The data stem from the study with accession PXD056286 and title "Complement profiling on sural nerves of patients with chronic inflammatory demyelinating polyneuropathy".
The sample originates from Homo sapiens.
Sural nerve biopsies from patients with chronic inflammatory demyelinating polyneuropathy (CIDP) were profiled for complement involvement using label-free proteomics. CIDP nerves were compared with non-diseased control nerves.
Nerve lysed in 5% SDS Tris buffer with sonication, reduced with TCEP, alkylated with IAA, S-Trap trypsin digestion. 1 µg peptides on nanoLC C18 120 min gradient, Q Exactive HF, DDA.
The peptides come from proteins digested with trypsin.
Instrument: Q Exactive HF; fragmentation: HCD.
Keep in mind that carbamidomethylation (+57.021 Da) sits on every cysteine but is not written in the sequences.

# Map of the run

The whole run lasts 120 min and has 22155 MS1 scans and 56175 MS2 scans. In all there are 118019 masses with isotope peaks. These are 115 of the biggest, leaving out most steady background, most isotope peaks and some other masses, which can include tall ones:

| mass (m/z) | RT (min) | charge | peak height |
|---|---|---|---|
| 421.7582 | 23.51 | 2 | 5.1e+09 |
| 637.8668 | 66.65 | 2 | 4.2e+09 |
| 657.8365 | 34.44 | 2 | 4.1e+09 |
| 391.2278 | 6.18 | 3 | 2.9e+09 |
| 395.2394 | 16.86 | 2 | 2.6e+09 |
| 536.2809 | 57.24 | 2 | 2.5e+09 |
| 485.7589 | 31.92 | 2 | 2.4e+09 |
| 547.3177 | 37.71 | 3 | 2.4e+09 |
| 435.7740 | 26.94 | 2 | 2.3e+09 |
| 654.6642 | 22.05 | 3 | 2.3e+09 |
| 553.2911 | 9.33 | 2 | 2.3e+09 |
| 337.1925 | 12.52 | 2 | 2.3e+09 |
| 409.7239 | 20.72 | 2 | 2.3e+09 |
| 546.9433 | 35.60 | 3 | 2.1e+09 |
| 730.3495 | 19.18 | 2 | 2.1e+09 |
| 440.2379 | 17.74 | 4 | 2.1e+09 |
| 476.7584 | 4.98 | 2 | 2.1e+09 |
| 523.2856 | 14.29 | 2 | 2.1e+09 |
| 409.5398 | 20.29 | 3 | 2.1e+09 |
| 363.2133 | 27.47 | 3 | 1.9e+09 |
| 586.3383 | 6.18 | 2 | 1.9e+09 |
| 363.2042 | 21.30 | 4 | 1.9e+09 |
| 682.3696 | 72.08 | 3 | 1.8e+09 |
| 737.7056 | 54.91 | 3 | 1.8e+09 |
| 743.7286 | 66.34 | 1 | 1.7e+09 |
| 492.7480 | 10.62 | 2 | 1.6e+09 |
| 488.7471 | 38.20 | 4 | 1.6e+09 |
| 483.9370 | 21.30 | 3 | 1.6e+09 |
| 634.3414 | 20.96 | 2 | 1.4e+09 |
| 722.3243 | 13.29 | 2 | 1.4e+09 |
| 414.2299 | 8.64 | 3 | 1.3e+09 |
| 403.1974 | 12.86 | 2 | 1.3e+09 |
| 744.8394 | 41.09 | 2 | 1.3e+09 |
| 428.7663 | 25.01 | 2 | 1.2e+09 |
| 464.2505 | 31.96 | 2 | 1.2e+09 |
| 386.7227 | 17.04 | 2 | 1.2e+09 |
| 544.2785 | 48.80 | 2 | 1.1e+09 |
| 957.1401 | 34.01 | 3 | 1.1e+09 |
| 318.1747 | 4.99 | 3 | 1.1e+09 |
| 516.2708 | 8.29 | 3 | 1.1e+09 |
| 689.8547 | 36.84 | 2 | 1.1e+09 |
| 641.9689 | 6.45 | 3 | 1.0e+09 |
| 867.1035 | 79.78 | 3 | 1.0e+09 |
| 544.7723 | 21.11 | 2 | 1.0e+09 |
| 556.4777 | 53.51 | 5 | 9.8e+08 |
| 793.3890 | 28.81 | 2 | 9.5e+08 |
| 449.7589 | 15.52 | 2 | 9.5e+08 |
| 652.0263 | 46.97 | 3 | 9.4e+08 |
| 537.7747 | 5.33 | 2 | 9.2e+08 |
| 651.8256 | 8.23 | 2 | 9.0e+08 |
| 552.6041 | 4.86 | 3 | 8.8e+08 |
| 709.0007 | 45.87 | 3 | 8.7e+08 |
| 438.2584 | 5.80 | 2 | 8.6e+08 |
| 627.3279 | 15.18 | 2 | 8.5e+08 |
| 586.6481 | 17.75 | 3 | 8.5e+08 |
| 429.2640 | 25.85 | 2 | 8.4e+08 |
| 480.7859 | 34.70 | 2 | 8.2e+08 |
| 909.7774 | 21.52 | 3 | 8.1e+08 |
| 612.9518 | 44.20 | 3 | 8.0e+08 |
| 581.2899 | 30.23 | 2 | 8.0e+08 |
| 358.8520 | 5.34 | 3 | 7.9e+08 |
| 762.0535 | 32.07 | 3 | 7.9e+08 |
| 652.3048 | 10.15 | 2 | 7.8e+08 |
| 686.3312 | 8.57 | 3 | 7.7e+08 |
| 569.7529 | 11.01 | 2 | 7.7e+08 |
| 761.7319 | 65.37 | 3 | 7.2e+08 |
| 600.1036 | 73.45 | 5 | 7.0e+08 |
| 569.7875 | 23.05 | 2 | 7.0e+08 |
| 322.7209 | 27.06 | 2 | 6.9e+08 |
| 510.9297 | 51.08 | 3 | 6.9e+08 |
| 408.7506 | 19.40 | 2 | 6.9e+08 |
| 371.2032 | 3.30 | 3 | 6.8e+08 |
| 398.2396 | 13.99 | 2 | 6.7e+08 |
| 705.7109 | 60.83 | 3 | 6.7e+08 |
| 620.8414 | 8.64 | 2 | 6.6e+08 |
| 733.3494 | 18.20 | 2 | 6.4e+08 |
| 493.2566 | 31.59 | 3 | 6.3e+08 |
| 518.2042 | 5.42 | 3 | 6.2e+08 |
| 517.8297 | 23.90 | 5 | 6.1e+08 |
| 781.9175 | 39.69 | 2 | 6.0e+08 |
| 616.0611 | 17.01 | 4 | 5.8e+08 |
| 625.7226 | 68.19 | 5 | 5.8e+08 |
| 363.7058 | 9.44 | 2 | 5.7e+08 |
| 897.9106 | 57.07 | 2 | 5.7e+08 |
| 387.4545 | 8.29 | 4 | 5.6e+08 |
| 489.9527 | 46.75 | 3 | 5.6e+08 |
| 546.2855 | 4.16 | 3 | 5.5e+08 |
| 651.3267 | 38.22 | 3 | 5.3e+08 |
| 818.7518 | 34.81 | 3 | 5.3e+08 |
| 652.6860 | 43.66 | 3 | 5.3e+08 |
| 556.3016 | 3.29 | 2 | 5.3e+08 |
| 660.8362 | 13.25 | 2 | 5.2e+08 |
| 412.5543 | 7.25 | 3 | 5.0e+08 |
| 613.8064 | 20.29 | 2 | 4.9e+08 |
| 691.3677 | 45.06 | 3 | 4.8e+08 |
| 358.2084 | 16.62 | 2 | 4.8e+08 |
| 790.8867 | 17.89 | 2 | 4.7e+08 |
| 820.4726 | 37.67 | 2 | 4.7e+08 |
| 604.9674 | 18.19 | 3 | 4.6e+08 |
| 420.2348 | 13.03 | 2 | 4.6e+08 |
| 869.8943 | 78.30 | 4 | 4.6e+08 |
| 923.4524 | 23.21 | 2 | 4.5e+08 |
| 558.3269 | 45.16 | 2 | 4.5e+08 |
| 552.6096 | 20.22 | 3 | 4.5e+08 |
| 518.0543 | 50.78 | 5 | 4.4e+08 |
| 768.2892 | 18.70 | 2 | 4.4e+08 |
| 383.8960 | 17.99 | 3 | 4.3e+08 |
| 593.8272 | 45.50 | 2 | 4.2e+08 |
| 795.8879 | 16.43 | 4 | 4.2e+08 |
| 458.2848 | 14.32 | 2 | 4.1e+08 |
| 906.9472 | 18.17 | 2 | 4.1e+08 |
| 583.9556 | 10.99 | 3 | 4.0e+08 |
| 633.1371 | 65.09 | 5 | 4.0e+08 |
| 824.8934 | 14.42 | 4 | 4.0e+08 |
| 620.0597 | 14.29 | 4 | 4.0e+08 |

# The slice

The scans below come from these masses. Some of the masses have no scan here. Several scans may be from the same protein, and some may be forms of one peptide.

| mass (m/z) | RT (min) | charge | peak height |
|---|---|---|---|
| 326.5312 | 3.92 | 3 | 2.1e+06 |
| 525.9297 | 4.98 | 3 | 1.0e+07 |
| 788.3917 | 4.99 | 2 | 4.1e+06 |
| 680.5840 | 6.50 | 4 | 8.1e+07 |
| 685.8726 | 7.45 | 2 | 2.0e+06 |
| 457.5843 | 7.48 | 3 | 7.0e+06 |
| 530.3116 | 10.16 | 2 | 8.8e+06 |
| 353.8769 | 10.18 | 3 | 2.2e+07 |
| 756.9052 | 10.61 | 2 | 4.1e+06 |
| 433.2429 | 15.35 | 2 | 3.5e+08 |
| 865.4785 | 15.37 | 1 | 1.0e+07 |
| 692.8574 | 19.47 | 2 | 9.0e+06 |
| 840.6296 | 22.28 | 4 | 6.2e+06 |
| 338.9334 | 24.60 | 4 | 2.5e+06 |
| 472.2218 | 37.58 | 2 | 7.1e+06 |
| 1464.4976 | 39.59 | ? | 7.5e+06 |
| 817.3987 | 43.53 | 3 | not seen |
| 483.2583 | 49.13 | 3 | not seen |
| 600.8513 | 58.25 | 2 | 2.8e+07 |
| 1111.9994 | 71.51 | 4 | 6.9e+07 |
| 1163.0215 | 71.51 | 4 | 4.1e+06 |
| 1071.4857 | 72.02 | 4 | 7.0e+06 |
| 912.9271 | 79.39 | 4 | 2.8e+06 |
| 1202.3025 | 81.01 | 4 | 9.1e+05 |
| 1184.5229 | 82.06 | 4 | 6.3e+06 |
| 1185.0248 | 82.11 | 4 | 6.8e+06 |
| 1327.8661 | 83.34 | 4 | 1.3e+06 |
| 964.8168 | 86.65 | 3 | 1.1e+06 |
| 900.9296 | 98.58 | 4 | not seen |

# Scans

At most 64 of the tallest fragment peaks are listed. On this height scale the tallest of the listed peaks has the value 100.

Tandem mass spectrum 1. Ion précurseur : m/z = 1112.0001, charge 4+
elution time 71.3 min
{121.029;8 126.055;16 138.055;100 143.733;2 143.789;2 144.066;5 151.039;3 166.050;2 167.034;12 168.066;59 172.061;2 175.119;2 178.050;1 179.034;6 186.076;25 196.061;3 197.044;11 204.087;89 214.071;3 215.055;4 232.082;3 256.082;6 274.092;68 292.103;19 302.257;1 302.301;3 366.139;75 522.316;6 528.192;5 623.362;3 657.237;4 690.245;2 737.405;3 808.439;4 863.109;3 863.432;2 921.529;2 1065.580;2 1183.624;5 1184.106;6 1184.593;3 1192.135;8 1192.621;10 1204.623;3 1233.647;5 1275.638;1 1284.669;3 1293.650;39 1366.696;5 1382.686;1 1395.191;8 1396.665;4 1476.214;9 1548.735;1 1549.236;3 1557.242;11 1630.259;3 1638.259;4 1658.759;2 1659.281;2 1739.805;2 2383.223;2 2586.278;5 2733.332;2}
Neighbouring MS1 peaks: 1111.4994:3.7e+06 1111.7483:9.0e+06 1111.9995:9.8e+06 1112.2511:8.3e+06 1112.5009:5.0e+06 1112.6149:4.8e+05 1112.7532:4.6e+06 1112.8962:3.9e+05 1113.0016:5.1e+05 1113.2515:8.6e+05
Assigned peaks:
| m/z | ion |
|---|---|
| 175.12 | y1 |
| 522.32 | y4 |
| 623.36 | y5 |
| 737.41 | y6 |
| 808.44 | y7 |
| 921.53 | y8 |
| 1065.58 | y10 |
| 1204.62 | b12 |
| 138.06 | oxonium HexNAc fragment |
| 144.07 | oxonium HexNAc fragment |
| 168.07 | oxonium HexNAc-2H2O |
| 186.08 | oxonium HexNAc-H2O |
| 204.09 | oxonium HexNAc |
| 274.09 | oxonium NeuAc-H2O |
| 292.10 | oxonium NeuAc |
| 366.14 | oxonium HexHexNAc |
| 528.19 | oxonium Hex2HexNAc |
| 657.24 | oxonium HexHexNAcNeuAc |
| 1293.65 | Y1²⁺ |
| 1366.70 | Y1+Fuc²⁺ |
| 1395.19 | Y2²⁺ |
| 1476.21 | Y3²⁺ |
| 1557.24 | Y4²⁺ |
| 2383.22 | Y0 |
Top hit: LGLSFNSISAVDN(+2059.73)GSLANTPHLR as its M+2 isotope
Probability: 0.90

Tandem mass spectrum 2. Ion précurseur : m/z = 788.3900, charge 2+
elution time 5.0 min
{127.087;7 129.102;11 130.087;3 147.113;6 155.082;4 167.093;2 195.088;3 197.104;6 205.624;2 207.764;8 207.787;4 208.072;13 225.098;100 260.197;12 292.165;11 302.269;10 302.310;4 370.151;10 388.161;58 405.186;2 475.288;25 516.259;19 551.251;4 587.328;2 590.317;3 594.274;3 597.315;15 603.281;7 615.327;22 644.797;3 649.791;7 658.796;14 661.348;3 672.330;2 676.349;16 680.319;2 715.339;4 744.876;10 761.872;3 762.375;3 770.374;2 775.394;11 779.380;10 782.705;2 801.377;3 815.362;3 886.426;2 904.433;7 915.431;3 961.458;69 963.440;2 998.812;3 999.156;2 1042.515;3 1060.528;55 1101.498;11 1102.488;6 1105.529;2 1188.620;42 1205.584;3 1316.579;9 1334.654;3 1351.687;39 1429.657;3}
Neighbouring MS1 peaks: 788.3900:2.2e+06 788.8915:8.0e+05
Assigned peaks:
| m/z | ion |
|---|---|
| 147.11 | y1 |
| 260.20 | y2 |
| 475.29 | y4 |
| 590.32 | y5 |
| 661.35 | y6 |
| 775.39 | y7 |
| 904.43 | y8 |
| 961.46 | y9 |
| 1060.53 | y10 |
| 1188.62 | y11 |
| 1351.69 | y12 |
| 676.35 | y12²⁺ |
| 744.88 | y13²⁺ |
| 225.10 | b2 |
| 388.16 | b3 |
| 516.26 | b4 |
| 615.33 | b5 |
| 915.43 | b8 |
| 1101.50 | b10 |
| 551.25 | b10²⁺ |
| 1316.58 | b12 |
| 658.80 | b12²⁺ |
| 1429.66 | b13 |
| 715.34 | b13²⁺ |
| 129.10 | y1-H2O |
| 130.09 | y1-NH3 |
| 886.43 | y8-H2O |
| 1042.52 | y10-H2O |
| 1334.65 | y12-NH3 |
| 370.15 | b3-H2O |
| 597.32 | b5-H2O |
| 649.79 | b12-H2O²⁺ |
| 197.10 | a2 |
| 587.33 | a5 |
| 779.38 | p-H2O²⁺ |
| 292.17 | internal-YK |
Top hit: SHYKVGENADSQIK
Probability: 0.99

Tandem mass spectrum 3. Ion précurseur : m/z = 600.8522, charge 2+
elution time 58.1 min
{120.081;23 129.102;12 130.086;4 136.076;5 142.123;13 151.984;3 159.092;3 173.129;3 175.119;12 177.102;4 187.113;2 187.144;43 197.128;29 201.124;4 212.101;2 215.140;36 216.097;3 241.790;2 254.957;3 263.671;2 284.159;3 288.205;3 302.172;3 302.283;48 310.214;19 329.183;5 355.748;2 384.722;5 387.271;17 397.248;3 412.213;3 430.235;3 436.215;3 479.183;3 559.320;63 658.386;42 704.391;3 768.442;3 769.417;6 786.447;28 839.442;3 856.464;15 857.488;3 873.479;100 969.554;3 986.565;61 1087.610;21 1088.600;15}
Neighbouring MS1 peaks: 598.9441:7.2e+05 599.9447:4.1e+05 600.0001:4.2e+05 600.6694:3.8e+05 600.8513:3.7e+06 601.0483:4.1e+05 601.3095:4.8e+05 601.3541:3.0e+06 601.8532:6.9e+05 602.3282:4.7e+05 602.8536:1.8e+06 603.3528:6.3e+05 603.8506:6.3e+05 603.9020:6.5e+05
Assigned peaks:
| m/z | ion |
|---|---|
| 175.12 | y1 |
| 288.21 | y2 |
| 387.27 | y3 |
| 559.32 | y5 |
| 658.39 | y6 |
| 786.45 | y7 |
| 873.48 | y8 |
| 986.57 | y9 |
| 1087.61 | y10 |
| 215.14 | b2 |
| 768.44 | y7-H2O |
| 769.42 | y7-NH3 |
| 384.72 | y7-H2O²⁺ |
| 197.13 | b2-H2O |
| 310.21 | b3-H2O |
| 397.25 | b4-H2O |
| 187.14 | a2 |
| 173.13 | internal-LS-CO |
| 201.12 | internal-LS |
| 216.10 | internal-SQ |
| 284.16 | internal-TLS-H2O |
| 302.17 | internal-TLS |
| 329.18 | internal-LSQ |
Top hit: ITLSQVGDVLR
Probability: 0.99

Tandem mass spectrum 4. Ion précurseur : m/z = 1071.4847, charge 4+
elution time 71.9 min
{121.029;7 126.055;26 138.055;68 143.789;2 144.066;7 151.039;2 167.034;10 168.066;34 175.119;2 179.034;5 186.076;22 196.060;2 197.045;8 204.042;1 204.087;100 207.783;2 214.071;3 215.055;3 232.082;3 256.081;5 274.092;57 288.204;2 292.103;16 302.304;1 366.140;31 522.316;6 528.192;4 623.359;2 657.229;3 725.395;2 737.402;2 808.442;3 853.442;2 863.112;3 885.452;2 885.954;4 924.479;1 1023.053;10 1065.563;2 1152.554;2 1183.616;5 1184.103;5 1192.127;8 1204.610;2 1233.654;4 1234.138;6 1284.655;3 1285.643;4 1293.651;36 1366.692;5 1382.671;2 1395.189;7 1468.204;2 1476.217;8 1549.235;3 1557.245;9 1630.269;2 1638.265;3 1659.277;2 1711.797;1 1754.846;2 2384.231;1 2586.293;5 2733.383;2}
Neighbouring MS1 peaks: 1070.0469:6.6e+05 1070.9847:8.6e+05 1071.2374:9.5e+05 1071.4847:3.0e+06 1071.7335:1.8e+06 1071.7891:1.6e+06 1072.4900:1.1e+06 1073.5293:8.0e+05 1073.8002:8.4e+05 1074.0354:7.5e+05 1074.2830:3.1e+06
Assigned peaks:
| m/z | ion |
|---|---|
| 175.12 | y1 |
| 288.20 | y2 |
| 522.32 | y4 |
| 623.36 | y5 |
| 737.40 | y6 |
| 808.44 | y7 |
| 1065.56 | y10 |
| 1204.61 | b12 |
| 924.48 | y18-H2O²⁺ |
| 138.06 | oxonium HexNAc fragment |
| 144.07 | oxonium HexNAc fragment |
| 168.07 | oxonium HexNAc-2H2O |
| 186.08 | oxonium HexNAc-H2O |
| 204.09 | oxonium HexNAc |
| 274.09 | oxonium NeuAc-H2O |
| 292.10 | oxonium NeuAc |
| 366.14 | oxonium HexHexNAc |
| 528.19 | oxonium Hex2HexNAc |
| 657.23 | oxonium HexHexNAcNeuAc |
| 1192.13 | Y0²⁺ |
| 1293.65 | Y1²⁺ |
| 1366.69 | Y1+Fuc²⁺ |
| 1395.19 | Y2²⁺ |
| 1468.20 | Y2+Fuc²⁺ |
| 1476.22 | Y3²⁺ |
| 1557.25 | Y4²⁺ |
| 1638.27 | Y5²⁺ |
| 2586.29 | Y1 |
Top hit: LGLSFNSISAVDN(+1897.68)GSLANTPHLR as its M+2 isotope
Probability: 0.90

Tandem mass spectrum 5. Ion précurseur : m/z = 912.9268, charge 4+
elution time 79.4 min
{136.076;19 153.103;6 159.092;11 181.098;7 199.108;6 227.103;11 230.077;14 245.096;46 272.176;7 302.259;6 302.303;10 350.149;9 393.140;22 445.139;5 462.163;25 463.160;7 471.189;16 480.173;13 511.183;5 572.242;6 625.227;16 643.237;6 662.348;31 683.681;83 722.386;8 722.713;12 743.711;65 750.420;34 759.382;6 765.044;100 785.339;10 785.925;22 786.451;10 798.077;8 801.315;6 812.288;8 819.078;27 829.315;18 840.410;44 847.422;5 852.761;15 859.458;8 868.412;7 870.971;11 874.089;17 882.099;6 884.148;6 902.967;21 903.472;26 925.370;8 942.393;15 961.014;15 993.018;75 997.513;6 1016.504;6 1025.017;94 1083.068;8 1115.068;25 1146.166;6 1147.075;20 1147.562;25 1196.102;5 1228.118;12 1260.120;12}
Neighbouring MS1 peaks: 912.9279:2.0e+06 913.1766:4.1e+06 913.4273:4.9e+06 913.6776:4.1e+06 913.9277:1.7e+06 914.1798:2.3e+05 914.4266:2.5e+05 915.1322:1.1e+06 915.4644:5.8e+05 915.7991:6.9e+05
Assigned peaks:
| m/z | ion |
|---|---|
| 750.42 | y13²⁺ |
| 859.46 | y15²⁺ |
| 902.97 | y16²⁺ |
| 1025.02 | y18²⁺ |
| 683.68 | y18³⁺ |
| 1147.08 | y20²⁺ |
| 765.04 | y20³⁺ |
| 1260.12 | y22²⁺ |
| 840.41 | y22³⁺ |
| 874.09 | y23³⁺ |
| 230.08 | b2 |
| 393.14 | b3 |
| 480.17 | b4 |
| 643.24 | b5 |
| 829.32 | b6 |
| 942.39 | b7 |
| 870.97 | y16-CH4SO²⁺ |
| 993.02 | y18-CH4SO²⁺ |
| 1016.50 | y18-NH3²⁺ |
| 1115.07 | y20-CH4SO²⁺ |
| 1228.12 | y22-CH4SO²⁺ |
| 462.16 | b4-H2O |
| 625.23 | b5-H2O |
| 812.29 | b6-NH3 |
| 925.37 | b7-NH3 |
| 801.32 | a6 |
| 181.10 | internal-TP-H2O |
| 199.11 | internal-TP |
| 227.10 | internal-PE |
| 245.10 | internal-PM(+15.99) |
| 350.15 | internal-YW |
| 471.19 | internal-PEPM(+15.99) |
| 136.08 | immonium Y |
| 159.09 | immonium W |
| 903.47 | y16²⁺ 13C |
Top hit: NDYSYWLSTPEPM(+15.99)PM(+15.99)SM(+15.99)APITGENIRPFISR
Probability: 0.15
Competing matches: NDYSYWLSTPEPM(+15.99)P(+15.99)MSM(+15.99)APITGENIRPFISR 0.10; NDYSYWLSTPEP(+15.99)MPM(+15.99)SM(+15.99)APITGENIRPFISR 0.05

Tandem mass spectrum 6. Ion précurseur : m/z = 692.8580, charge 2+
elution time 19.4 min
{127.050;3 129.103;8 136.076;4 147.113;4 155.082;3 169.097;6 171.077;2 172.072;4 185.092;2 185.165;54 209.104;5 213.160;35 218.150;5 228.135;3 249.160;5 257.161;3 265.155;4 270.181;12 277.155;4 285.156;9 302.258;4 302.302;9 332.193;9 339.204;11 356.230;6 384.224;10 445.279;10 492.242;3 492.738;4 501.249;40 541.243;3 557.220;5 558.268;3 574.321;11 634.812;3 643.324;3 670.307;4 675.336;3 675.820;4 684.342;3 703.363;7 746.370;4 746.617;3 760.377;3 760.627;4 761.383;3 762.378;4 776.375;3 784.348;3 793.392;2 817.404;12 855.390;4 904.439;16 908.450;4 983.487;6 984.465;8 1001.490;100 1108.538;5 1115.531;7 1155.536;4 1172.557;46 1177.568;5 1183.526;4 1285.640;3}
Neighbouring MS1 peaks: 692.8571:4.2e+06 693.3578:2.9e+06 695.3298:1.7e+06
Assigned peaks:
| m/z | ion |
|---|---|
| 147.11 | y1 |
| 218.15 | y2 |
| 332.19 | y3 |
| 445.28 | y4 |
| 574.32 | y5 |
| 703.36 | y6 |
| 817.40 | y7 |
| 904.44 | y8 |
| 1001.49 | y9 |
| 501.25 | y9²⁺ |
| 1115.53 | y10 |
| 558.27 | y10²⁺ |
| 1172.56 | y11 |
| 1285.64 | y12 |
| 643.32 | y12²⁺ |
| 213.16 | b2 |
| 270.18 | b3 |
| 384.22 | b4 |
| 129.10 | y1-H2O |
| 983.49 | y9-H2O |
| 984.47 | y9-NH3 |
| 492.24 | y9-H2O²⁺ |
| 492.74 | y9-NH3²⁺ |
| 1155.54 | y11-NH3 |
| 634.81 | y12-NH3²⁺ |
| 793.39 | b8-H2O |
| 185.17 | a2 |
| 356.23 | a4 |
| 684.34 | p-NH3²⁺ |
| 172.07 | internal-GN |
| 185.09 | internal-PS |
| 228.14 | internal-LN |
| 285.16 | internal-LGN |
| 557.22 | internal-PSNEE |
| 670.31 | internal-PSNEEL |
Top hit: VLGNPSNEELNAK
Probability: 0.99

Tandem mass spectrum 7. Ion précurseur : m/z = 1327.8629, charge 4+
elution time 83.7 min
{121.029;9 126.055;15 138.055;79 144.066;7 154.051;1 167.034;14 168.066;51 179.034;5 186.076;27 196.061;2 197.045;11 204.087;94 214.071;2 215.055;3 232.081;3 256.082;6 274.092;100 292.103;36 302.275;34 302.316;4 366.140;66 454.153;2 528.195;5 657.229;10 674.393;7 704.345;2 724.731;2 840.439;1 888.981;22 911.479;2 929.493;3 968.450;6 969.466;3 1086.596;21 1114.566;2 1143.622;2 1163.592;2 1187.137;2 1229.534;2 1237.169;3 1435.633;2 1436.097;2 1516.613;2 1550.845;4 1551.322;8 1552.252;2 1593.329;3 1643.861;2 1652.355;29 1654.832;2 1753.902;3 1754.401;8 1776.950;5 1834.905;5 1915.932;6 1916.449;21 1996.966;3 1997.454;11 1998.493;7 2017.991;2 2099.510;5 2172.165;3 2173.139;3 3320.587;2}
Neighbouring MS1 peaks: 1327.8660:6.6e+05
Assigned peaks: none
Top hit: none found

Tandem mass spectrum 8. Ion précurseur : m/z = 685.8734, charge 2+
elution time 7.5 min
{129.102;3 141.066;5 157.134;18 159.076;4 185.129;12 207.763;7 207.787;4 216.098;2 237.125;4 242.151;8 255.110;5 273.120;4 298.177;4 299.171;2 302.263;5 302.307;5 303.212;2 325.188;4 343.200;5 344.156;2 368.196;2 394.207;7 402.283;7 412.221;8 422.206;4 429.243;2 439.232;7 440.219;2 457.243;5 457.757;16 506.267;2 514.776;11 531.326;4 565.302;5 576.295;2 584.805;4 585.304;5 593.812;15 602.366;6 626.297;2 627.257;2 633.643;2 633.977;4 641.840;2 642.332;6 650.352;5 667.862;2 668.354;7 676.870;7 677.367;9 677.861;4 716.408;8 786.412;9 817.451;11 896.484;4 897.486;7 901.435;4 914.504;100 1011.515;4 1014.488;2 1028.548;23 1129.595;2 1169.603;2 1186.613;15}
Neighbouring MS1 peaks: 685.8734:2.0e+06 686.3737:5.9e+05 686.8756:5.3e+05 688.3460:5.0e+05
Assigned peaks:
| m/z | ion |
|---|---|
| 303.21 | y2 |
| 402.28 | y3 |
| 531.33 | y4 |
| 602.37 | y5 |
| 716.41 | y6 |
| 817.45 | y7 |
| 914.50 | y8 |
| 457.76 | y8²⁺ |
| 1028.55 | y9 |
| 514.78 | y9²⁺ |
| 1129.60 | y10 |
| 565.30 | y10²⁺ |
| 1186.61 | y11 |
| 593.81 | y11²⁺ |
| 650.35 | y12²⁺ |
| 185.13 | b2 |
| 242.15 | b3 |
| 343.20 | b4 |
| 457.24 | b5 |
| 129.10 | y1-H2O |
| 896.48 | y8-H2O |
| 897.49 | y8-NH3 |
| 1011.52 | y9-NH3 |
| 506.27 | y9-NH3²⁺ |
| 1169.60 | y11-NH3 |
| 584.81 | y11-H2O²⁺ |
| 585.30 | y11-NH3²⁺ |
| 641.84 | y12-NH3²⁺ |
| 325.19 | b4-H2O |
| 439.23 | b5-H2O |
| 440.22 | b5-NH3 |
| 157.13 | a2 |
| 429.24 | a5 |
| 676.87 | p-H2O²⁺ |
| 677.37 | p-NH3²⁺ |
| 141.07 | internal-GT-H2O |
| 159.08 | internal-GT |
| 216.10 | internal-TN |
| 255.11 | internal-GTN-H2O |
| 273.12 | internal-GTN |
Top hit: ALGTNPTNAEVRK
Probability: 0.99

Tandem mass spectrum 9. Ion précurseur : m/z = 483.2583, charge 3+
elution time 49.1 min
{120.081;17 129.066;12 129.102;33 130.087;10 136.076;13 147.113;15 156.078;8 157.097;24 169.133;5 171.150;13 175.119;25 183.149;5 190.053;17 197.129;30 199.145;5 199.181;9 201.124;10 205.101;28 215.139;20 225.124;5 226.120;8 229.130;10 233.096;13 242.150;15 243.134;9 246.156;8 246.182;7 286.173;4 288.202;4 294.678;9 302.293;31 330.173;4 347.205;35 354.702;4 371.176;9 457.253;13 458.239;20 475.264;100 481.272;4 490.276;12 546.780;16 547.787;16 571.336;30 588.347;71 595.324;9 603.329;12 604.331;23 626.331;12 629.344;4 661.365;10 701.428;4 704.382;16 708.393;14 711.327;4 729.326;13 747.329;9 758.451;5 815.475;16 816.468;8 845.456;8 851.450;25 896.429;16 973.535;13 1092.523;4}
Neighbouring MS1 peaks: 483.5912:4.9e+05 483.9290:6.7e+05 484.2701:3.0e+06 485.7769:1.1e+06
Assigned peaks:
| m/z | ion |
|---|---|
| 175.12 | y1 |
| 246.16 | y2 |
| 347.21 | y3 |
| 475.26 | y4 |
| 588.35 | y5 |
| 294.68 | y5²⁺ |
| 701.43 | y6 |
| 758.45 | y7 |
| 815.48 | y8 |
| 973.54 | y10 |
| 233.10 | b2 |
| 747.33 | b8 |
| 229.13 | y2-NH3 |
| 330.17 | y3-NH3 |
| 457.25 | y4-H2O |
| 458.24 | y4-NH3 |
| 729.33 | b8-H2O |
| 205.10 | a2 |
| 129.07 | internal-AG |
| 215.14 | internal-LE-CO |
| 225.12 | internal-LE-H2O |
| 242.15 | internal-IQ |
| 243.13 | internal-LE |
Top hit: TMLESAGGLIQTAR
Probability: 0.99

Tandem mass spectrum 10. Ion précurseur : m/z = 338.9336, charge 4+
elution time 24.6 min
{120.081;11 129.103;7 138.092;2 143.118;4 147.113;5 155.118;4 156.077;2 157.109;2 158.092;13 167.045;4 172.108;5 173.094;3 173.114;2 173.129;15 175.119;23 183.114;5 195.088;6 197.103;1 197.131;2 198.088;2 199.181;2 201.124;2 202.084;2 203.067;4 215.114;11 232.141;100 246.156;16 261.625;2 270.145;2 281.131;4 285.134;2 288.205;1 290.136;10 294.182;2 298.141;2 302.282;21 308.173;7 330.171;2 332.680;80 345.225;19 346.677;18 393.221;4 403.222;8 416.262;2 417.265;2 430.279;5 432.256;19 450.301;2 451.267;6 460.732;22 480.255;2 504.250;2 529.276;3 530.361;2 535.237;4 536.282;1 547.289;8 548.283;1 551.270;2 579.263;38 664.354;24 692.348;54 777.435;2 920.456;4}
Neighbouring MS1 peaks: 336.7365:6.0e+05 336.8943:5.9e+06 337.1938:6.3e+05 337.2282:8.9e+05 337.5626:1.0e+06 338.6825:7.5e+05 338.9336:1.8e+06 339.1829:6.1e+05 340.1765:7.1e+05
Assigned peaks: none
Top hit: not identified

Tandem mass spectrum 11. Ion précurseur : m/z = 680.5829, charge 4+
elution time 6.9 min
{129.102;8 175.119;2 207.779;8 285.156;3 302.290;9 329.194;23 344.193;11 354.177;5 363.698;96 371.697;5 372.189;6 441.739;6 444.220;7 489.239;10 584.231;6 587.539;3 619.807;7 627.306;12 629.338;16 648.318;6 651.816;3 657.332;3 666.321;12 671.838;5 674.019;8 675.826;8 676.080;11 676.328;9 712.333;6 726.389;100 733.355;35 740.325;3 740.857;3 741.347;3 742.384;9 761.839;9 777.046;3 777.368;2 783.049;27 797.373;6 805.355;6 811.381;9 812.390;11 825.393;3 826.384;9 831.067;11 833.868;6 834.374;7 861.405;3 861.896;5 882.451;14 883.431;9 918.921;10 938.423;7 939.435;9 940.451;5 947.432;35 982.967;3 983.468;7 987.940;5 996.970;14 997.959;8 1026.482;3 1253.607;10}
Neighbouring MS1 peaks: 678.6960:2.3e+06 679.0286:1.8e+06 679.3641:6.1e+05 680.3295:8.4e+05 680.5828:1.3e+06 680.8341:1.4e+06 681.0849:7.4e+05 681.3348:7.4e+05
Assigned peaks:
| m/z | ion |
|---|---|
| 175.12 | y1 |
| 629.34 | y5 |
| 726.39 | y6 |
| 363.70 | y6²⁺ |
| 444.22 | b4 |
| 883.43 | b8 |
| 996.97 | b18²⁺ |
| 987.94 | b18-H2O²⁺ |
| 675.83 | p-H2O⁴⁺ |
| 676.08 | p-NH3⁴⁺ |
| 676.33 | p-NH3⁴⁺ 13C |
Top hit: LGCLSHKSDSCSDFTAILPDKPNR as its M+1 isotope
Probability: 0.40

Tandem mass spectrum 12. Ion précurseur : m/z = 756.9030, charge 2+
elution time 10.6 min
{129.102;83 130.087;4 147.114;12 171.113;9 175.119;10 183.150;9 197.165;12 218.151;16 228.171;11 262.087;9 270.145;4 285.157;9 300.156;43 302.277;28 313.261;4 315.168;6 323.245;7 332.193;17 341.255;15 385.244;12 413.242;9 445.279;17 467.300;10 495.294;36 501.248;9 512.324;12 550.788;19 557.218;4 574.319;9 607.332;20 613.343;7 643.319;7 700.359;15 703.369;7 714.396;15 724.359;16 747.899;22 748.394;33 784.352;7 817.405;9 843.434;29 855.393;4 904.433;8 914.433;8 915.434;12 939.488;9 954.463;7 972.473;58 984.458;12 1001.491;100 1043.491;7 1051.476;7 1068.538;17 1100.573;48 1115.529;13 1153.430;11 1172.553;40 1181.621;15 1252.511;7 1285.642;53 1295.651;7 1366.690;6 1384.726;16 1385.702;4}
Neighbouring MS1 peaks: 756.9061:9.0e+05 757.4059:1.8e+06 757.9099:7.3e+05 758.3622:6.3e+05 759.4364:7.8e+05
Relative to scan 6, the neutral mass is about 128.09 Da heavier. The peaks in common include that scan's y7, y8, y9, y9²⁺, y10, y11, y12 and y12²⁺. Shifted by that mass: scan 6's b2 to 341.26 (b3 here), b4 to 512.32 (b5 here).
Assigned peaks:
| m/z | ion |
|---|---|
| 147.11 | y1 |
| 218.15 | y2 |
| 332.19 | y3 |
| 445.28 | y4 |
| 574.32 | y5 |
| 703.37 | y6 |
| 817.41 | y7 |
| 904.43 | y8 |
| 1001.49 | y9 |
| 501.25 | y9²⁺ |
| 1115.53 | y10 |
| 1172.55 | y11 |
| 1285.64 | y12 |
| 643.32 | y12²⁺ |
| 1384.73 | y13 |
| 228.17 | b2 |
| 341.26 | b3 |
| 512.32 | b5 |
| 939.49 | b9 |
| 1068.54 | b10 |
| 1181.62 | b11 |
| 1295.65 | b12 |
| 1366.69 | b13 |
| 129.10 | y1-H2O |
| 130.09 | y1-NH3 |
| 315.17 | y3-NH3 |
| 984.46 | y9-NH3 |
| 323.25 | b3-H2O |
| 495.29 | b5-NH3 |
| 313.26 | a3 |
| 747.90 | p-H2O²⁺ |
| 748.39 | p-NH3²⁺ |
| 171.11 | internal-LG |
| 285.16 | internal-LGN |
| 557.22 | internal-PSNEE |
Top hit: KVLGNPSNEELNAK
Probability: 0.99

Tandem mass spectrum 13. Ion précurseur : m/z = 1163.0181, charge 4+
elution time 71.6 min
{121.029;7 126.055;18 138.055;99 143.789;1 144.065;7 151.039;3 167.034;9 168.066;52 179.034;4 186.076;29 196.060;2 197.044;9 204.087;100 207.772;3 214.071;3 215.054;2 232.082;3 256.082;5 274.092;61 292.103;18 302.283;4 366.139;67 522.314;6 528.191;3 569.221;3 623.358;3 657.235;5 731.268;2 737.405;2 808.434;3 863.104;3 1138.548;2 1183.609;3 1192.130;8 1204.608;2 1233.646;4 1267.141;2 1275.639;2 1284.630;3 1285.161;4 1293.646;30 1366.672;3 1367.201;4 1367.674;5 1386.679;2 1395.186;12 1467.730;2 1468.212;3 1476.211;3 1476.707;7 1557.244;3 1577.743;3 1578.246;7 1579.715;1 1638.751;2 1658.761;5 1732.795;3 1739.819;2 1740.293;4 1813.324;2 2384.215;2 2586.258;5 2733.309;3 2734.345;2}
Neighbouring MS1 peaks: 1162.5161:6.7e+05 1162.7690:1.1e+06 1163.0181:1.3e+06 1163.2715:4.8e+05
Assigned peaks:
| m/z | ion |
|---|---|
| 522.31 | y4 |
| 623.36 | y5 |
| 737.41 | y6 |
| 808.43 | y7 |
| 1204.61 | b12 |
| 138.06 | oxonium HexNAc fragment |
| 144.07 | oxonium HexNAc fragment |
| 168.07 | oxonium HexNAc-2H2O |
| 186.08 | oxonium HexNAc-H2O |
| 204.09 | oxonium HexNAc |
| 366.14 | oxonium HexHexNAc |
| 528.19 | oxonium Hex2HexNAc |
| 1192.13 | Y0²⁺ |
| 1293.65 | Y1²⁺ |
| 1366.67 | Y1+Fuc²⁺ |
| 1395.19 | Y2²⁺ |
| 1468.21 | Y2+Fuc²⁺ |
| 1476.21 | Y3²⁺ |
| 1557.24 | Y4²⁺ |
| 1476.71 | Y3²⁺ 13C |
Top hit: LGLSFNSISAVDNGSLANTPHLR carrying about 2264 Da of N-glycan of unsettled composition, taking the precursor as the M+2 isotope peak
Probability: 0.90

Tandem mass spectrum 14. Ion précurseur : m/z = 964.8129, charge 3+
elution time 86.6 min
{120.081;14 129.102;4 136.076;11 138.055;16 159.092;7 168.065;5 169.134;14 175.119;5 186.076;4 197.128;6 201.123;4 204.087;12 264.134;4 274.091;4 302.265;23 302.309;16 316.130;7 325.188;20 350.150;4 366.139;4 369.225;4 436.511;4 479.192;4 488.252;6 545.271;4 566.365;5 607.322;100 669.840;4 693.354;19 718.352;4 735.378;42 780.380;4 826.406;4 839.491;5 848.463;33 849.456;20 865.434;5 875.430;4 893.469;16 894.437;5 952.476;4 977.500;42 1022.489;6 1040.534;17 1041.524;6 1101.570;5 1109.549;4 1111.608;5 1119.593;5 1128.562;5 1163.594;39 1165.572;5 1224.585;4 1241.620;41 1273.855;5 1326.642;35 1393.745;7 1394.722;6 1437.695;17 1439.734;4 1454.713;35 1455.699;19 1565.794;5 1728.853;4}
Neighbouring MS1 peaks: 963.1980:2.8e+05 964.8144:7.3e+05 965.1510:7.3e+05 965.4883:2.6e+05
Assigned peaks:
| m/z | ion |
|---|---|
| 175.12 | y1 |
| 607.32 | y5 |
| 735.38 | y6 |
| 848.46 | y7 |
| 977.50 | y8 |
| 1163.59 | y9 |
| 1326.64 | y10 |
| 1454.71 | y11 |
| 693.35 | b7 |
| 780.38 | b8 |
| 893.47 | b9 |
| 1040.53 | b10 |
| 1241.62 | b12 |
| 669.84 | b13²⁺ |
| 1565.79 | b15 |
| 1728.85 | b16 |
| 1022.49 | b18²⁺ |
| 718.35 | y6-NH3 |
| 1437.70 | y11-NH3 |
| 1109.55 | b11-H2O |
| 1224.59 | b12-NH3 |
| 169.13 | internal-PV-CO |
| 197.13 | internal-PV |
| 201.12 | internal-SL |
| 316.13 | internal-WE |
| 325.19 | internal-PVQ |
| 350.15 | internal-YW |
| 479.19 | internal-YWE |
| 488.25 | internal-PVQY |
| 120.08 | immonium F |
| 136.08 | immonium Y |
| 159.09 | immonium W |
Top hit: KASYSGVSLFSNPVQYWEIQPSTFR as its M+1 isotope
Probability: 0.85

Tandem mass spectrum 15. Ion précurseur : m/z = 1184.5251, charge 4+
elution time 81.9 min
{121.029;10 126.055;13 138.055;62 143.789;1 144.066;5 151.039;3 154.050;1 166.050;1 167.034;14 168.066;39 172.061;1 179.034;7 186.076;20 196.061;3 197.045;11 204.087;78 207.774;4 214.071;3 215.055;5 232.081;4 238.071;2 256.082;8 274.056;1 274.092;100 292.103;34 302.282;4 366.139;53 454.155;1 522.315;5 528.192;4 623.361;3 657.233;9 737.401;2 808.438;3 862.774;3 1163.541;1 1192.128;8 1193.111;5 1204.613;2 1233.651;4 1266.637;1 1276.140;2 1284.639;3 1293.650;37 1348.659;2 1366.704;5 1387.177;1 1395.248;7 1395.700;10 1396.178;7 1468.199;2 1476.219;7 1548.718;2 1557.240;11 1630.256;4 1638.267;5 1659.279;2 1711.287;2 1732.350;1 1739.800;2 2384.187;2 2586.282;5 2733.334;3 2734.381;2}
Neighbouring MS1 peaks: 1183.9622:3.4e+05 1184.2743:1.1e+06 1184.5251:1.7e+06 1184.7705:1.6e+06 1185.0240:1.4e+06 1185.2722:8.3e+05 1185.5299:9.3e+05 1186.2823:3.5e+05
Assigned peaks:
| m/z | ion |
|---|---|
| 522.32 | y4 |
| 623.36 | y5 |
| 737.40 | y6 |
| 808.44 | y7 |
| 1204.61 | b12 |
| 138.06 | oxonium HexNAc fragment |
| 144.07 | oxonium HexNAc fragment |
| 168.07 | oxonium HexNAc-2H2O |
| 186.08 | oxonium HexNAc-H2O |
| 204.09 | oxonium HexNAc |
| 274.09 | oxonium NeuAc-H2O |
| 292.10 | oxonium NeuAc |
| 366.14 | oxonium HexHexNAc |
| 528.19 | oxonium Hex2HexNAc |
| 657.23 | oxonium HexHexNAcNeuAc |
| 862.77 | Y1³⁺ |
| 1293.65 | Y1²⁺ |
| 1476.22 | Y3²⁺ |
| 1557.24 | Y4²⁺ |
| 1638.27 | Y5²⁺ |
| 2586.28 | Y1 |
Top hit: LGLSFNSISAVDN(+2350.83)GSLANTPHLR as its M+1 isotope
Probability: 0.90

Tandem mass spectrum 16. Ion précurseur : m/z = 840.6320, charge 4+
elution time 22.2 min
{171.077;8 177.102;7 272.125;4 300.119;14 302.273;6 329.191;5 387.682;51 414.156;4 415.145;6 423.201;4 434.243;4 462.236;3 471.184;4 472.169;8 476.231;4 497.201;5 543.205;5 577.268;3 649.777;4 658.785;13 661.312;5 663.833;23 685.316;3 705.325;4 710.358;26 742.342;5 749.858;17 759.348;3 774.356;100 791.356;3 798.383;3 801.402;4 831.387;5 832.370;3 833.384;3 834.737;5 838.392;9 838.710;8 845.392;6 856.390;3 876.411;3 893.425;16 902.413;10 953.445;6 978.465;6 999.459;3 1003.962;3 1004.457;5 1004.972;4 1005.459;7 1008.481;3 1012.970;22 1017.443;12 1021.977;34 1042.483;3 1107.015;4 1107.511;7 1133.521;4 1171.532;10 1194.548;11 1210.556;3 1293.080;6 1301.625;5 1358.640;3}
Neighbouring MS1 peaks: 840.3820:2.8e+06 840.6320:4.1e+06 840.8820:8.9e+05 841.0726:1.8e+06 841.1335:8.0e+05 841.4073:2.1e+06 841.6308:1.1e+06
Assigned peaks:
| m/z | ion |
|---|---|
| 749.86 | y13²⁺ |
| 543.21 | b5 |
| 1003.96 | y18-NH3²⁺ |
| 1004.46 | y18-NH3²⁺ 13C |
Top hit: NPESN(+0.98)YCLKNDVSNPQGTLQDGTSRFTCR
Probability: 0.15
Competing matches: NPESNYCLKNDVSN(+0.98)PQGTLQDGTSRFTCR 0.10; NPESNYCLKNDVSNPQ(+0.98)GTLQDGTSRFTCR 0.10; N(+0.98)PESNYCLKNDVSNPQGTLQDGTSRFTCR 0.10

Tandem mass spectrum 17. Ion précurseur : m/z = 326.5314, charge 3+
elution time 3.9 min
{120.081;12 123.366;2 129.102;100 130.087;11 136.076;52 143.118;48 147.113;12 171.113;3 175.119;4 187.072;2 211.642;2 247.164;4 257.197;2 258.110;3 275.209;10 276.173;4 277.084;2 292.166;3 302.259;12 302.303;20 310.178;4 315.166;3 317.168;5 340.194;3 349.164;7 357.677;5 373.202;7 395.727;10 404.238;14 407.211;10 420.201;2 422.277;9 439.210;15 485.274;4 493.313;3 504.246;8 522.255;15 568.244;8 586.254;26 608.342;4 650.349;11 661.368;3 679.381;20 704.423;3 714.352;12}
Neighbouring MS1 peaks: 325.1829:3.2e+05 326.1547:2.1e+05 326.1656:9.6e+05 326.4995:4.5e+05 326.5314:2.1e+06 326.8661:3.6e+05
Assigned peaks:
| m/z | ion |
|---|---|
| 147.11 | y1 |
| 275.21 | y2 |
| 422.28 | y3 |
| 211.64 | y3²⁺ |
| 257.20 | b2 |
| 129.10 | b2²⁺ |
| 130.09 | y1-NH3 |
| 120.08 | immonium F |
Top hit: KKPSDFKK
Probability: 0.85

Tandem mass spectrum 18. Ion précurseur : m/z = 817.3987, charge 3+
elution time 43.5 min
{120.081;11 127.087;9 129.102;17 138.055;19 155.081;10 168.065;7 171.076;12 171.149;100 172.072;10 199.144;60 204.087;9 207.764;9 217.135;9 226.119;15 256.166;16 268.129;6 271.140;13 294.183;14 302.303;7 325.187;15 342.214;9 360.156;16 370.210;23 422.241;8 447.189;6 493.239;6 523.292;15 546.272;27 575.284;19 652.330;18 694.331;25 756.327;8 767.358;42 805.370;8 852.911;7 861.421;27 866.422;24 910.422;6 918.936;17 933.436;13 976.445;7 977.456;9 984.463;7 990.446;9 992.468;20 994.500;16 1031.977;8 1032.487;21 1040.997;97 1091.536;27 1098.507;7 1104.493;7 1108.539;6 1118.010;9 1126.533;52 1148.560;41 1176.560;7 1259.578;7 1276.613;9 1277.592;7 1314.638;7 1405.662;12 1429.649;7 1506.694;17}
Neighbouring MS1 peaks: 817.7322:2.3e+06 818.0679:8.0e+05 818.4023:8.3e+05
Assigned peaks:
| m/z | ion |
|---|---|
| 294.18 | y2 |
| 422.24 | y3 |
| 523.29 | y4 |
| 652.33 | y5 |
| 767.36 | y6 |
| 866.42 | y7 |
| 1091.54 | y9 |
| 546.27 | y9²⁺ |
| 1148.56 | y10 |
| 1276.61 | y11 |
| 1405.66 | y12 |
| 861.42 | y15²⁺ |
| 918.94 | y16²⁺ |
| 992.47 | y17²⁺ |
| 1041.00 | y18²⁺ |
| 1126.53 | y20²⁺ |
| 199.14 | b2 |
| 256.17 | b3 |
| 370.21 | b4 |
| 129.10 | y1-H2O |
| 977.46 | y8-NH3 |
| 694.33 | y12-H2O²⁺ |
| 852.91 | y15-NH3²⁺ |
| 910.42 | y16-NH3²⁺ |
| 1032.49 | y18-NH3²⁺ |
| 1118.01 | y20-NH3²⁺ |
| 171.15 | a2 |
| 342.21 | a4 |
| 127.09 | internal-GP-CO |
| 155.08 | internal-GP |
| 172.07 | internal-GN |
| 226.12 | internal-PQ |
| 271.14 | internal-VGN |
| 325.19 | internal-PQV |
| 360.16 | internal-PFD |
| 447.19 | internal-PFDS |
| 575.28 | internal-PFDSK |
| 120.08 | immonium F |
Top hit: VVGNPFDSKTEQGPQVDETQFK
Probability: 0.99

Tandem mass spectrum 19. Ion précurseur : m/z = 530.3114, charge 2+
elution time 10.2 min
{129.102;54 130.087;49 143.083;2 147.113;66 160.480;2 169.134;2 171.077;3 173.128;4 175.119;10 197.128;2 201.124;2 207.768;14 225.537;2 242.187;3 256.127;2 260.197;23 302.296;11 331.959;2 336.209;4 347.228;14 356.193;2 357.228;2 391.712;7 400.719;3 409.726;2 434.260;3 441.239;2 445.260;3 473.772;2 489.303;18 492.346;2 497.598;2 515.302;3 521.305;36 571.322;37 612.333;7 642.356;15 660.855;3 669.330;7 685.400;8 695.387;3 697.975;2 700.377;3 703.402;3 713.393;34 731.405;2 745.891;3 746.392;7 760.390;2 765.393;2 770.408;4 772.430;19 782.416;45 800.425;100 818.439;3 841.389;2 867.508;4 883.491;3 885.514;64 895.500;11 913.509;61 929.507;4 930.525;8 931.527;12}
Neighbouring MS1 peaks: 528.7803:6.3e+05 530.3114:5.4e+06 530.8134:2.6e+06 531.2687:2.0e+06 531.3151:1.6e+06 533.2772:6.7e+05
Assigned peaks:
| m/z | ion |
|---|---|
| 147.11 | y1 |
| 260.20 | y2 |
| 347.23 | y3 |
| 489.30 | y5 |
| 703.40 | y7 |
| 473.77 | y9²⁺ |
| 201.12 | b2 |
| 357.23 | b3 |
| 571.32 | b5 |
| 642.36 | b6 |
| 713.39 | b7 |
| 800.43 | b8 |
| 400.72 | b8²⁺ |
| 913.51 | b9 |
| 129.10 | y1-H2O |
| 130.09 | y1-NH3 |
| 242.19 | y2-H2O |
| 685.40 | y7-H2O |
| 929.51 | y9-NH3 |
| 695.39 | b7-H2O |
| 782.42 | b8-H2O |
| 391.71 | b8-H2O²⁺ |
| 895.50 | b9-H2O |
| 173.13 | a2 |
| 772.43 | a8 |
| 885.51 | a9 |
| 521.31 | p-H2O²⁺ |
| 143.08 | internal-AA |
Top hit: ISRVDAASLK
Probability: 0.99

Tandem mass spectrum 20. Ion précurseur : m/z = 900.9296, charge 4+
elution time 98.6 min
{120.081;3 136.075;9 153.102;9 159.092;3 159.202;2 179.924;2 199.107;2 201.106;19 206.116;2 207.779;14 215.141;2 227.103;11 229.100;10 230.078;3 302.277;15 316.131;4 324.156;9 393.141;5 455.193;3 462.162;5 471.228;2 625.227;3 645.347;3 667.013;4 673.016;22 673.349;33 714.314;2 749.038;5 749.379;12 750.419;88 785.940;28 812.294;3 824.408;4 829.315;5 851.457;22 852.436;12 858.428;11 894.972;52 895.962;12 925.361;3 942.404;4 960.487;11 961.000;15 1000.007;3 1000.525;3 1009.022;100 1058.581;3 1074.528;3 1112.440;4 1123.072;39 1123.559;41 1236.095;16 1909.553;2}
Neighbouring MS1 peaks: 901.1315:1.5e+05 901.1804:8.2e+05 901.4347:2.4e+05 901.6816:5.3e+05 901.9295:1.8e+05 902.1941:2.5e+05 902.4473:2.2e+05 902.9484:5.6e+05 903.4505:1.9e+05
Assigned peaks:
| m/z | ion |
|---|---|
| 645.35 | y11²⁺ |
| 750.42 | y13²⁺ |
| 785.94 | y14²⁺ |
| 851.46 | y15²⁺ |
| 894.97 | y16²⁺ |
| 960.49 | y17²⁺ |
| 1009.02 | y18²⁺ |
| 673.02 | y18³⁺ |
| 1074.53 | y19²⁺ |
| 1123.07 | y20²⁺ |
| 749.04 | y20³⁺ |
| 1236.10 | y22²⁺ |
| 824.41 | y22³⁺ |
| 230.08 | b2 |
| 393.14 | b3 |
| 829.32 | b6 |
| 942.40 | b7 |
| 1000.01 | y18-H2O²⁺ |
| 1000.53 | y18-NH3²⁺ |
| 462.16 | b4-H2O |
| 625.23 | b5-H2O |
| 812.29 | b6-NH3 |
| 925.36 | b7-NH3 |
| 199.11 | internal-TP |
| 201.11 | internal-PM-CO |
| 215.14 | internal-IT |
| 227.10 | internal-PE |
| 229.10 | internal-PM |
| 316.13 | internal-PMS |
| 324.16 | internal-PEP |
| 455.19 | internal-PEPM |
| 120.08 | immonium F |
| 136.08 | immonium Y |
| 159.09 | immonium W |
| 673.35 | y18³⁺ 13C |
| 749.38 | y20³⁺ 13C |
Top hit: NDYSYWLSTPEPMPMSMAPITGENIRPFISR
Probability: 0.90

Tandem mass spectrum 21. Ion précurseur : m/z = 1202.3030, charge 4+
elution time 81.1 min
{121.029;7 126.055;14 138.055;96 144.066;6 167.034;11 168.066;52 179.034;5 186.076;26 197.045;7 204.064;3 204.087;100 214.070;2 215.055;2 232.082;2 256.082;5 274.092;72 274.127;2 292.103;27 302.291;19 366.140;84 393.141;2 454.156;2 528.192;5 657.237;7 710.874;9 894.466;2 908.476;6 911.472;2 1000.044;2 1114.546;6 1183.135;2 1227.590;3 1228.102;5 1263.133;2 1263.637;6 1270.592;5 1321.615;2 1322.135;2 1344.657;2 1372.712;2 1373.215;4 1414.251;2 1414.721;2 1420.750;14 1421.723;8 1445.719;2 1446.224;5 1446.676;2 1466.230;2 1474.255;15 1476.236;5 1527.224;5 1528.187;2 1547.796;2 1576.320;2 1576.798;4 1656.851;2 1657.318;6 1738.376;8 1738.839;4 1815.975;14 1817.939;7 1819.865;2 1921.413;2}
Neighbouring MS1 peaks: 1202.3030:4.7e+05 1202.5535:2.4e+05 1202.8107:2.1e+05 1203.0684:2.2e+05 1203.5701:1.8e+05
Assigned peaks: none
Top hit: not identified

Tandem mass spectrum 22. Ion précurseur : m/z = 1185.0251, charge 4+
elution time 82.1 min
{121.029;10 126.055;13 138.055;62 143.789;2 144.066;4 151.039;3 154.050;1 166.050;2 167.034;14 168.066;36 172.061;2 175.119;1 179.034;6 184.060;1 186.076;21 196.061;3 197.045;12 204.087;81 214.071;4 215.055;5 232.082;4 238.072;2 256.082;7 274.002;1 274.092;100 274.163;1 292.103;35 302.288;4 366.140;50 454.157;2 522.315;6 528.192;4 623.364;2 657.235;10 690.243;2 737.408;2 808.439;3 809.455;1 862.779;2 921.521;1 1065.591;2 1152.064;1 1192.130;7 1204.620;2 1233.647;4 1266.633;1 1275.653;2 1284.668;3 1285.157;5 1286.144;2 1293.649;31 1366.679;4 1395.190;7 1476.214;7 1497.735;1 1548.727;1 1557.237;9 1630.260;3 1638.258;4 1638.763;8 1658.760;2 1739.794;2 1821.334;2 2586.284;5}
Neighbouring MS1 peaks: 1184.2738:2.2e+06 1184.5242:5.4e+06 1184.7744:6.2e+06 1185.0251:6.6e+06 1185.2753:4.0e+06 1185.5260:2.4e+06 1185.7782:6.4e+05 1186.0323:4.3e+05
Assigned peaks:
| m/z | ion |
|---|---|
| 175.12 | y1 |
| 522.32 | y4 |
| 623.36 | y5 |
| 737.41 | y6 |
| 808.44 | y7 |
| 921.52 | y8 |
| 1065.59 | y10 |
| 1204.62 | b12 |
| 138.06 | oxonium HexNAc fragment |
| 144.07 | oxonium HexNAc fragment |
| 168.07 | oxonium HexNAc-2H2O |
| 186.08 | oxonium HexNAc-H2O |
| 204.09 | oxonium HexNAc |
| 366.14 | oxonium HexHexNAc |
| 528.19 | oxonium Hex2HexNAc |
| 862.78 | Y1³⁺ |
| 1192.13 | Y0²⁺ |
| 1293.65 | Y1²⁺ |
| 1395.19 | Y2²⁺ |
| 1476.21 | Y3²⁺ |
| 1557.24 | Y4²⁺ |
| 1638.26 | Y5²⁺ |
| 2586.28 | Y1 |
| 1638.76 | Y5²⁺ 13C |
Top hit: LGLSFNSISAVDNGSLANTPHLR, glycosylated (about 2353 Da of glycan, composition uncertain), taking the precursor as the M+1 isotope peak
Probability: 0.90

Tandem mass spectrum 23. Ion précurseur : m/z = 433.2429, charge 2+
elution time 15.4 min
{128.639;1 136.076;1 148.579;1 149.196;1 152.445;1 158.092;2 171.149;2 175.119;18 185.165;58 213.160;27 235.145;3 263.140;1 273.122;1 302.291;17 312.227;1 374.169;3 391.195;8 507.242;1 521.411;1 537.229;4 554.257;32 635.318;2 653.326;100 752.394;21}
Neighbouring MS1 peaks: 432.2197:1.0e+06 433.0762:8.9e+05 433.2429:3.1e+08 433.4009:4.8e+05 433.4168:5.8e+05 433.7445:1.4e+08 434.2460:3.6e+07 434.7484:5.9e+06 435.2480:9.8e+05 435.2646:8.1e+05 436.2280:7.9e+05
Assigned peaks:
| m/z | ion |
|---|---|
| 175.12 | y1 |
| 554.26 | y4 |
| 653.33 | y5 |
| 213.16 | b2 |
| 312.23 | b3 |
| 158.09 | y1-NH3 |
| 537.23 | y4-NH3 |
| 635.32 | y5-H2O |
| 185.17 | a2 |
| 136.08 | immonium Y |
Top hit: VLVESYR
Probability: 0.85

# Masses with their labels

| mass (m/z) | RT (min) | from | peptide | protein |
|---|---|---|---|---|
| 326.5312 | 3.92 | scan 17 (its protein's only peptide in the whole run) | KKPSDFKK | ATRX (rests on one peptide) |
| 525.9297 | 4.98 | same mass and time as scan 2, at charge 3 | SHYKVGENADSQIK | H1-0 |
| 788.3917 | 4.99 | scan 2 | SHYKVGENADSQIK | H1-0 |
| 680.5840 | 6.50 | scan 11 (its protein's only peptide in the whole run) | LGCLSHKSDSCSDFTAILPDKPNR as its M+1 isotope (only a guess) | RGS8, if the peptide is right (rests on one peptide) |
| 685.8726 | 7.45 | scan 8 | ALGTNPTNAEVRK | MYL1 |
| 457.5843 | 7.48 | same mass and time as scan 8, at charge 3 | ALGTNPTNAEVRK | MYL1 |
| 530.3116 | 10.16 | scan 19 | ISRVDAASLK | DCN |
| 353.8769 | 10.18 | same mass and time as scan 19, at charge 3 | ISRVDAASLK | DCN |
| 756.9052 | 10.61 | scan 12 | KVLGNPSNEELNAK | MYL1 |
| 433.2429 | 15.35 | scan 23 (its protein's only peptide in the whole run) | VLVESYR | NXN (rests on one peptide) |
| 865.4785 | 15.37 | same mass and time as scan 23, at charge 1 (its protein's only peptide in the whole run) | VLVESYR | NXN (rests on one peptide) |
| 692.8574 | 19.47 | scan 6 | VLGNPSNEELNAK | MYL1 |
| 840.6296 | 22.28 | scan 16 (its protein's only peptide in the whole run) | NPESN(+0.98)YCLKNDVSNPQGTLQDGTSRFTCR (only a guess) | ADH1A, if the peptide is right (rests on one peptide) |
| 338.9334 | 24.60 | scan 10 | unknown | - |
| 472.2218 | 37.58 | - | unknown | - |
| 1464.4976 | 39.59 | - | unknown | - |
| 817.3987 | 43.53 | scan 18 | VVGNPFDSKTEQGPQVDETQFK | ALDH2 |
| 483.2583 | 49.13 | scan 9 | TMLESAGGLIQTAR | TLN1 |
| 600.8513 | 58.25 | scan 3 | ITLSQVGDVLR | MYL1 |
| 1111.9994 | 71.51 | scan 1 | LGLSFNSISAVDN(+2059.73)GSLANTPHLR as its M+2 isotope | DCN |
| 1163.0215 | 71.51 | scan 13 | LGLSFNSISAVDNGSLANTPHLR, glycosylated (about 2264 Da of glycan, composition uncertain), taking the precursor as the M+2 isotope peak | DCN |
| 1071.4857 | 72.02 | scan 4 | LGLSFNSISAVDN(+1897.68)GSLANTPHLR as its M+2 isotope | DCN |
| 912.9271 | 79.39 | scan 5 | NDYSYWLSTPEPM(+15.99)PM(+15.99)SM(+15.99)APITGENIRPFISR (only a guess) | COL4A1, if the peptide is right |
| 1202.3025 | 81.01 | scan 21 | unknown | - |
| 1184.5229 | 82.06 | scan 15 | LGLSFNSISAVDN(+2350.83)GSLANTPHLR as its M+1 isotope | DCN |
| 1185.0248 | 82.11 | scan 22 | LGLSFNSISAVDNGSLANTPHLR plus an N-glycan near 2353 Da; its composition is open, taking the precursor as the M+1 isotope peak | DCN |
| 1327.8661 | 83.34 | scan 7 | unknown | - |
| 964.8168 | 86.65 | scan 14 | KASYSGVSLFSNPVQYWEIQPSTFR as its M+1 isotope | DCN |
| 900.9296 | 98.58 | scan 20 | NDYSYWLSTPEPMPMSMAPITGENIRPFISR | COL4A1 |

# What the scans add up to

- Scans 1, 4, 13, 14, 15, 19 and 22: 3 peptides of Decorin (DCN, P07585). These scans cover residues 233-242, 250-272 and 321-345 of its 359 residues.
- Scans 3, 6, 8 and 12: 4 peptides of Myosin light chain 1/3, skeletal muscle isoform (MYL1, P05976). These scans cover residues 70-106 of its 194 residues.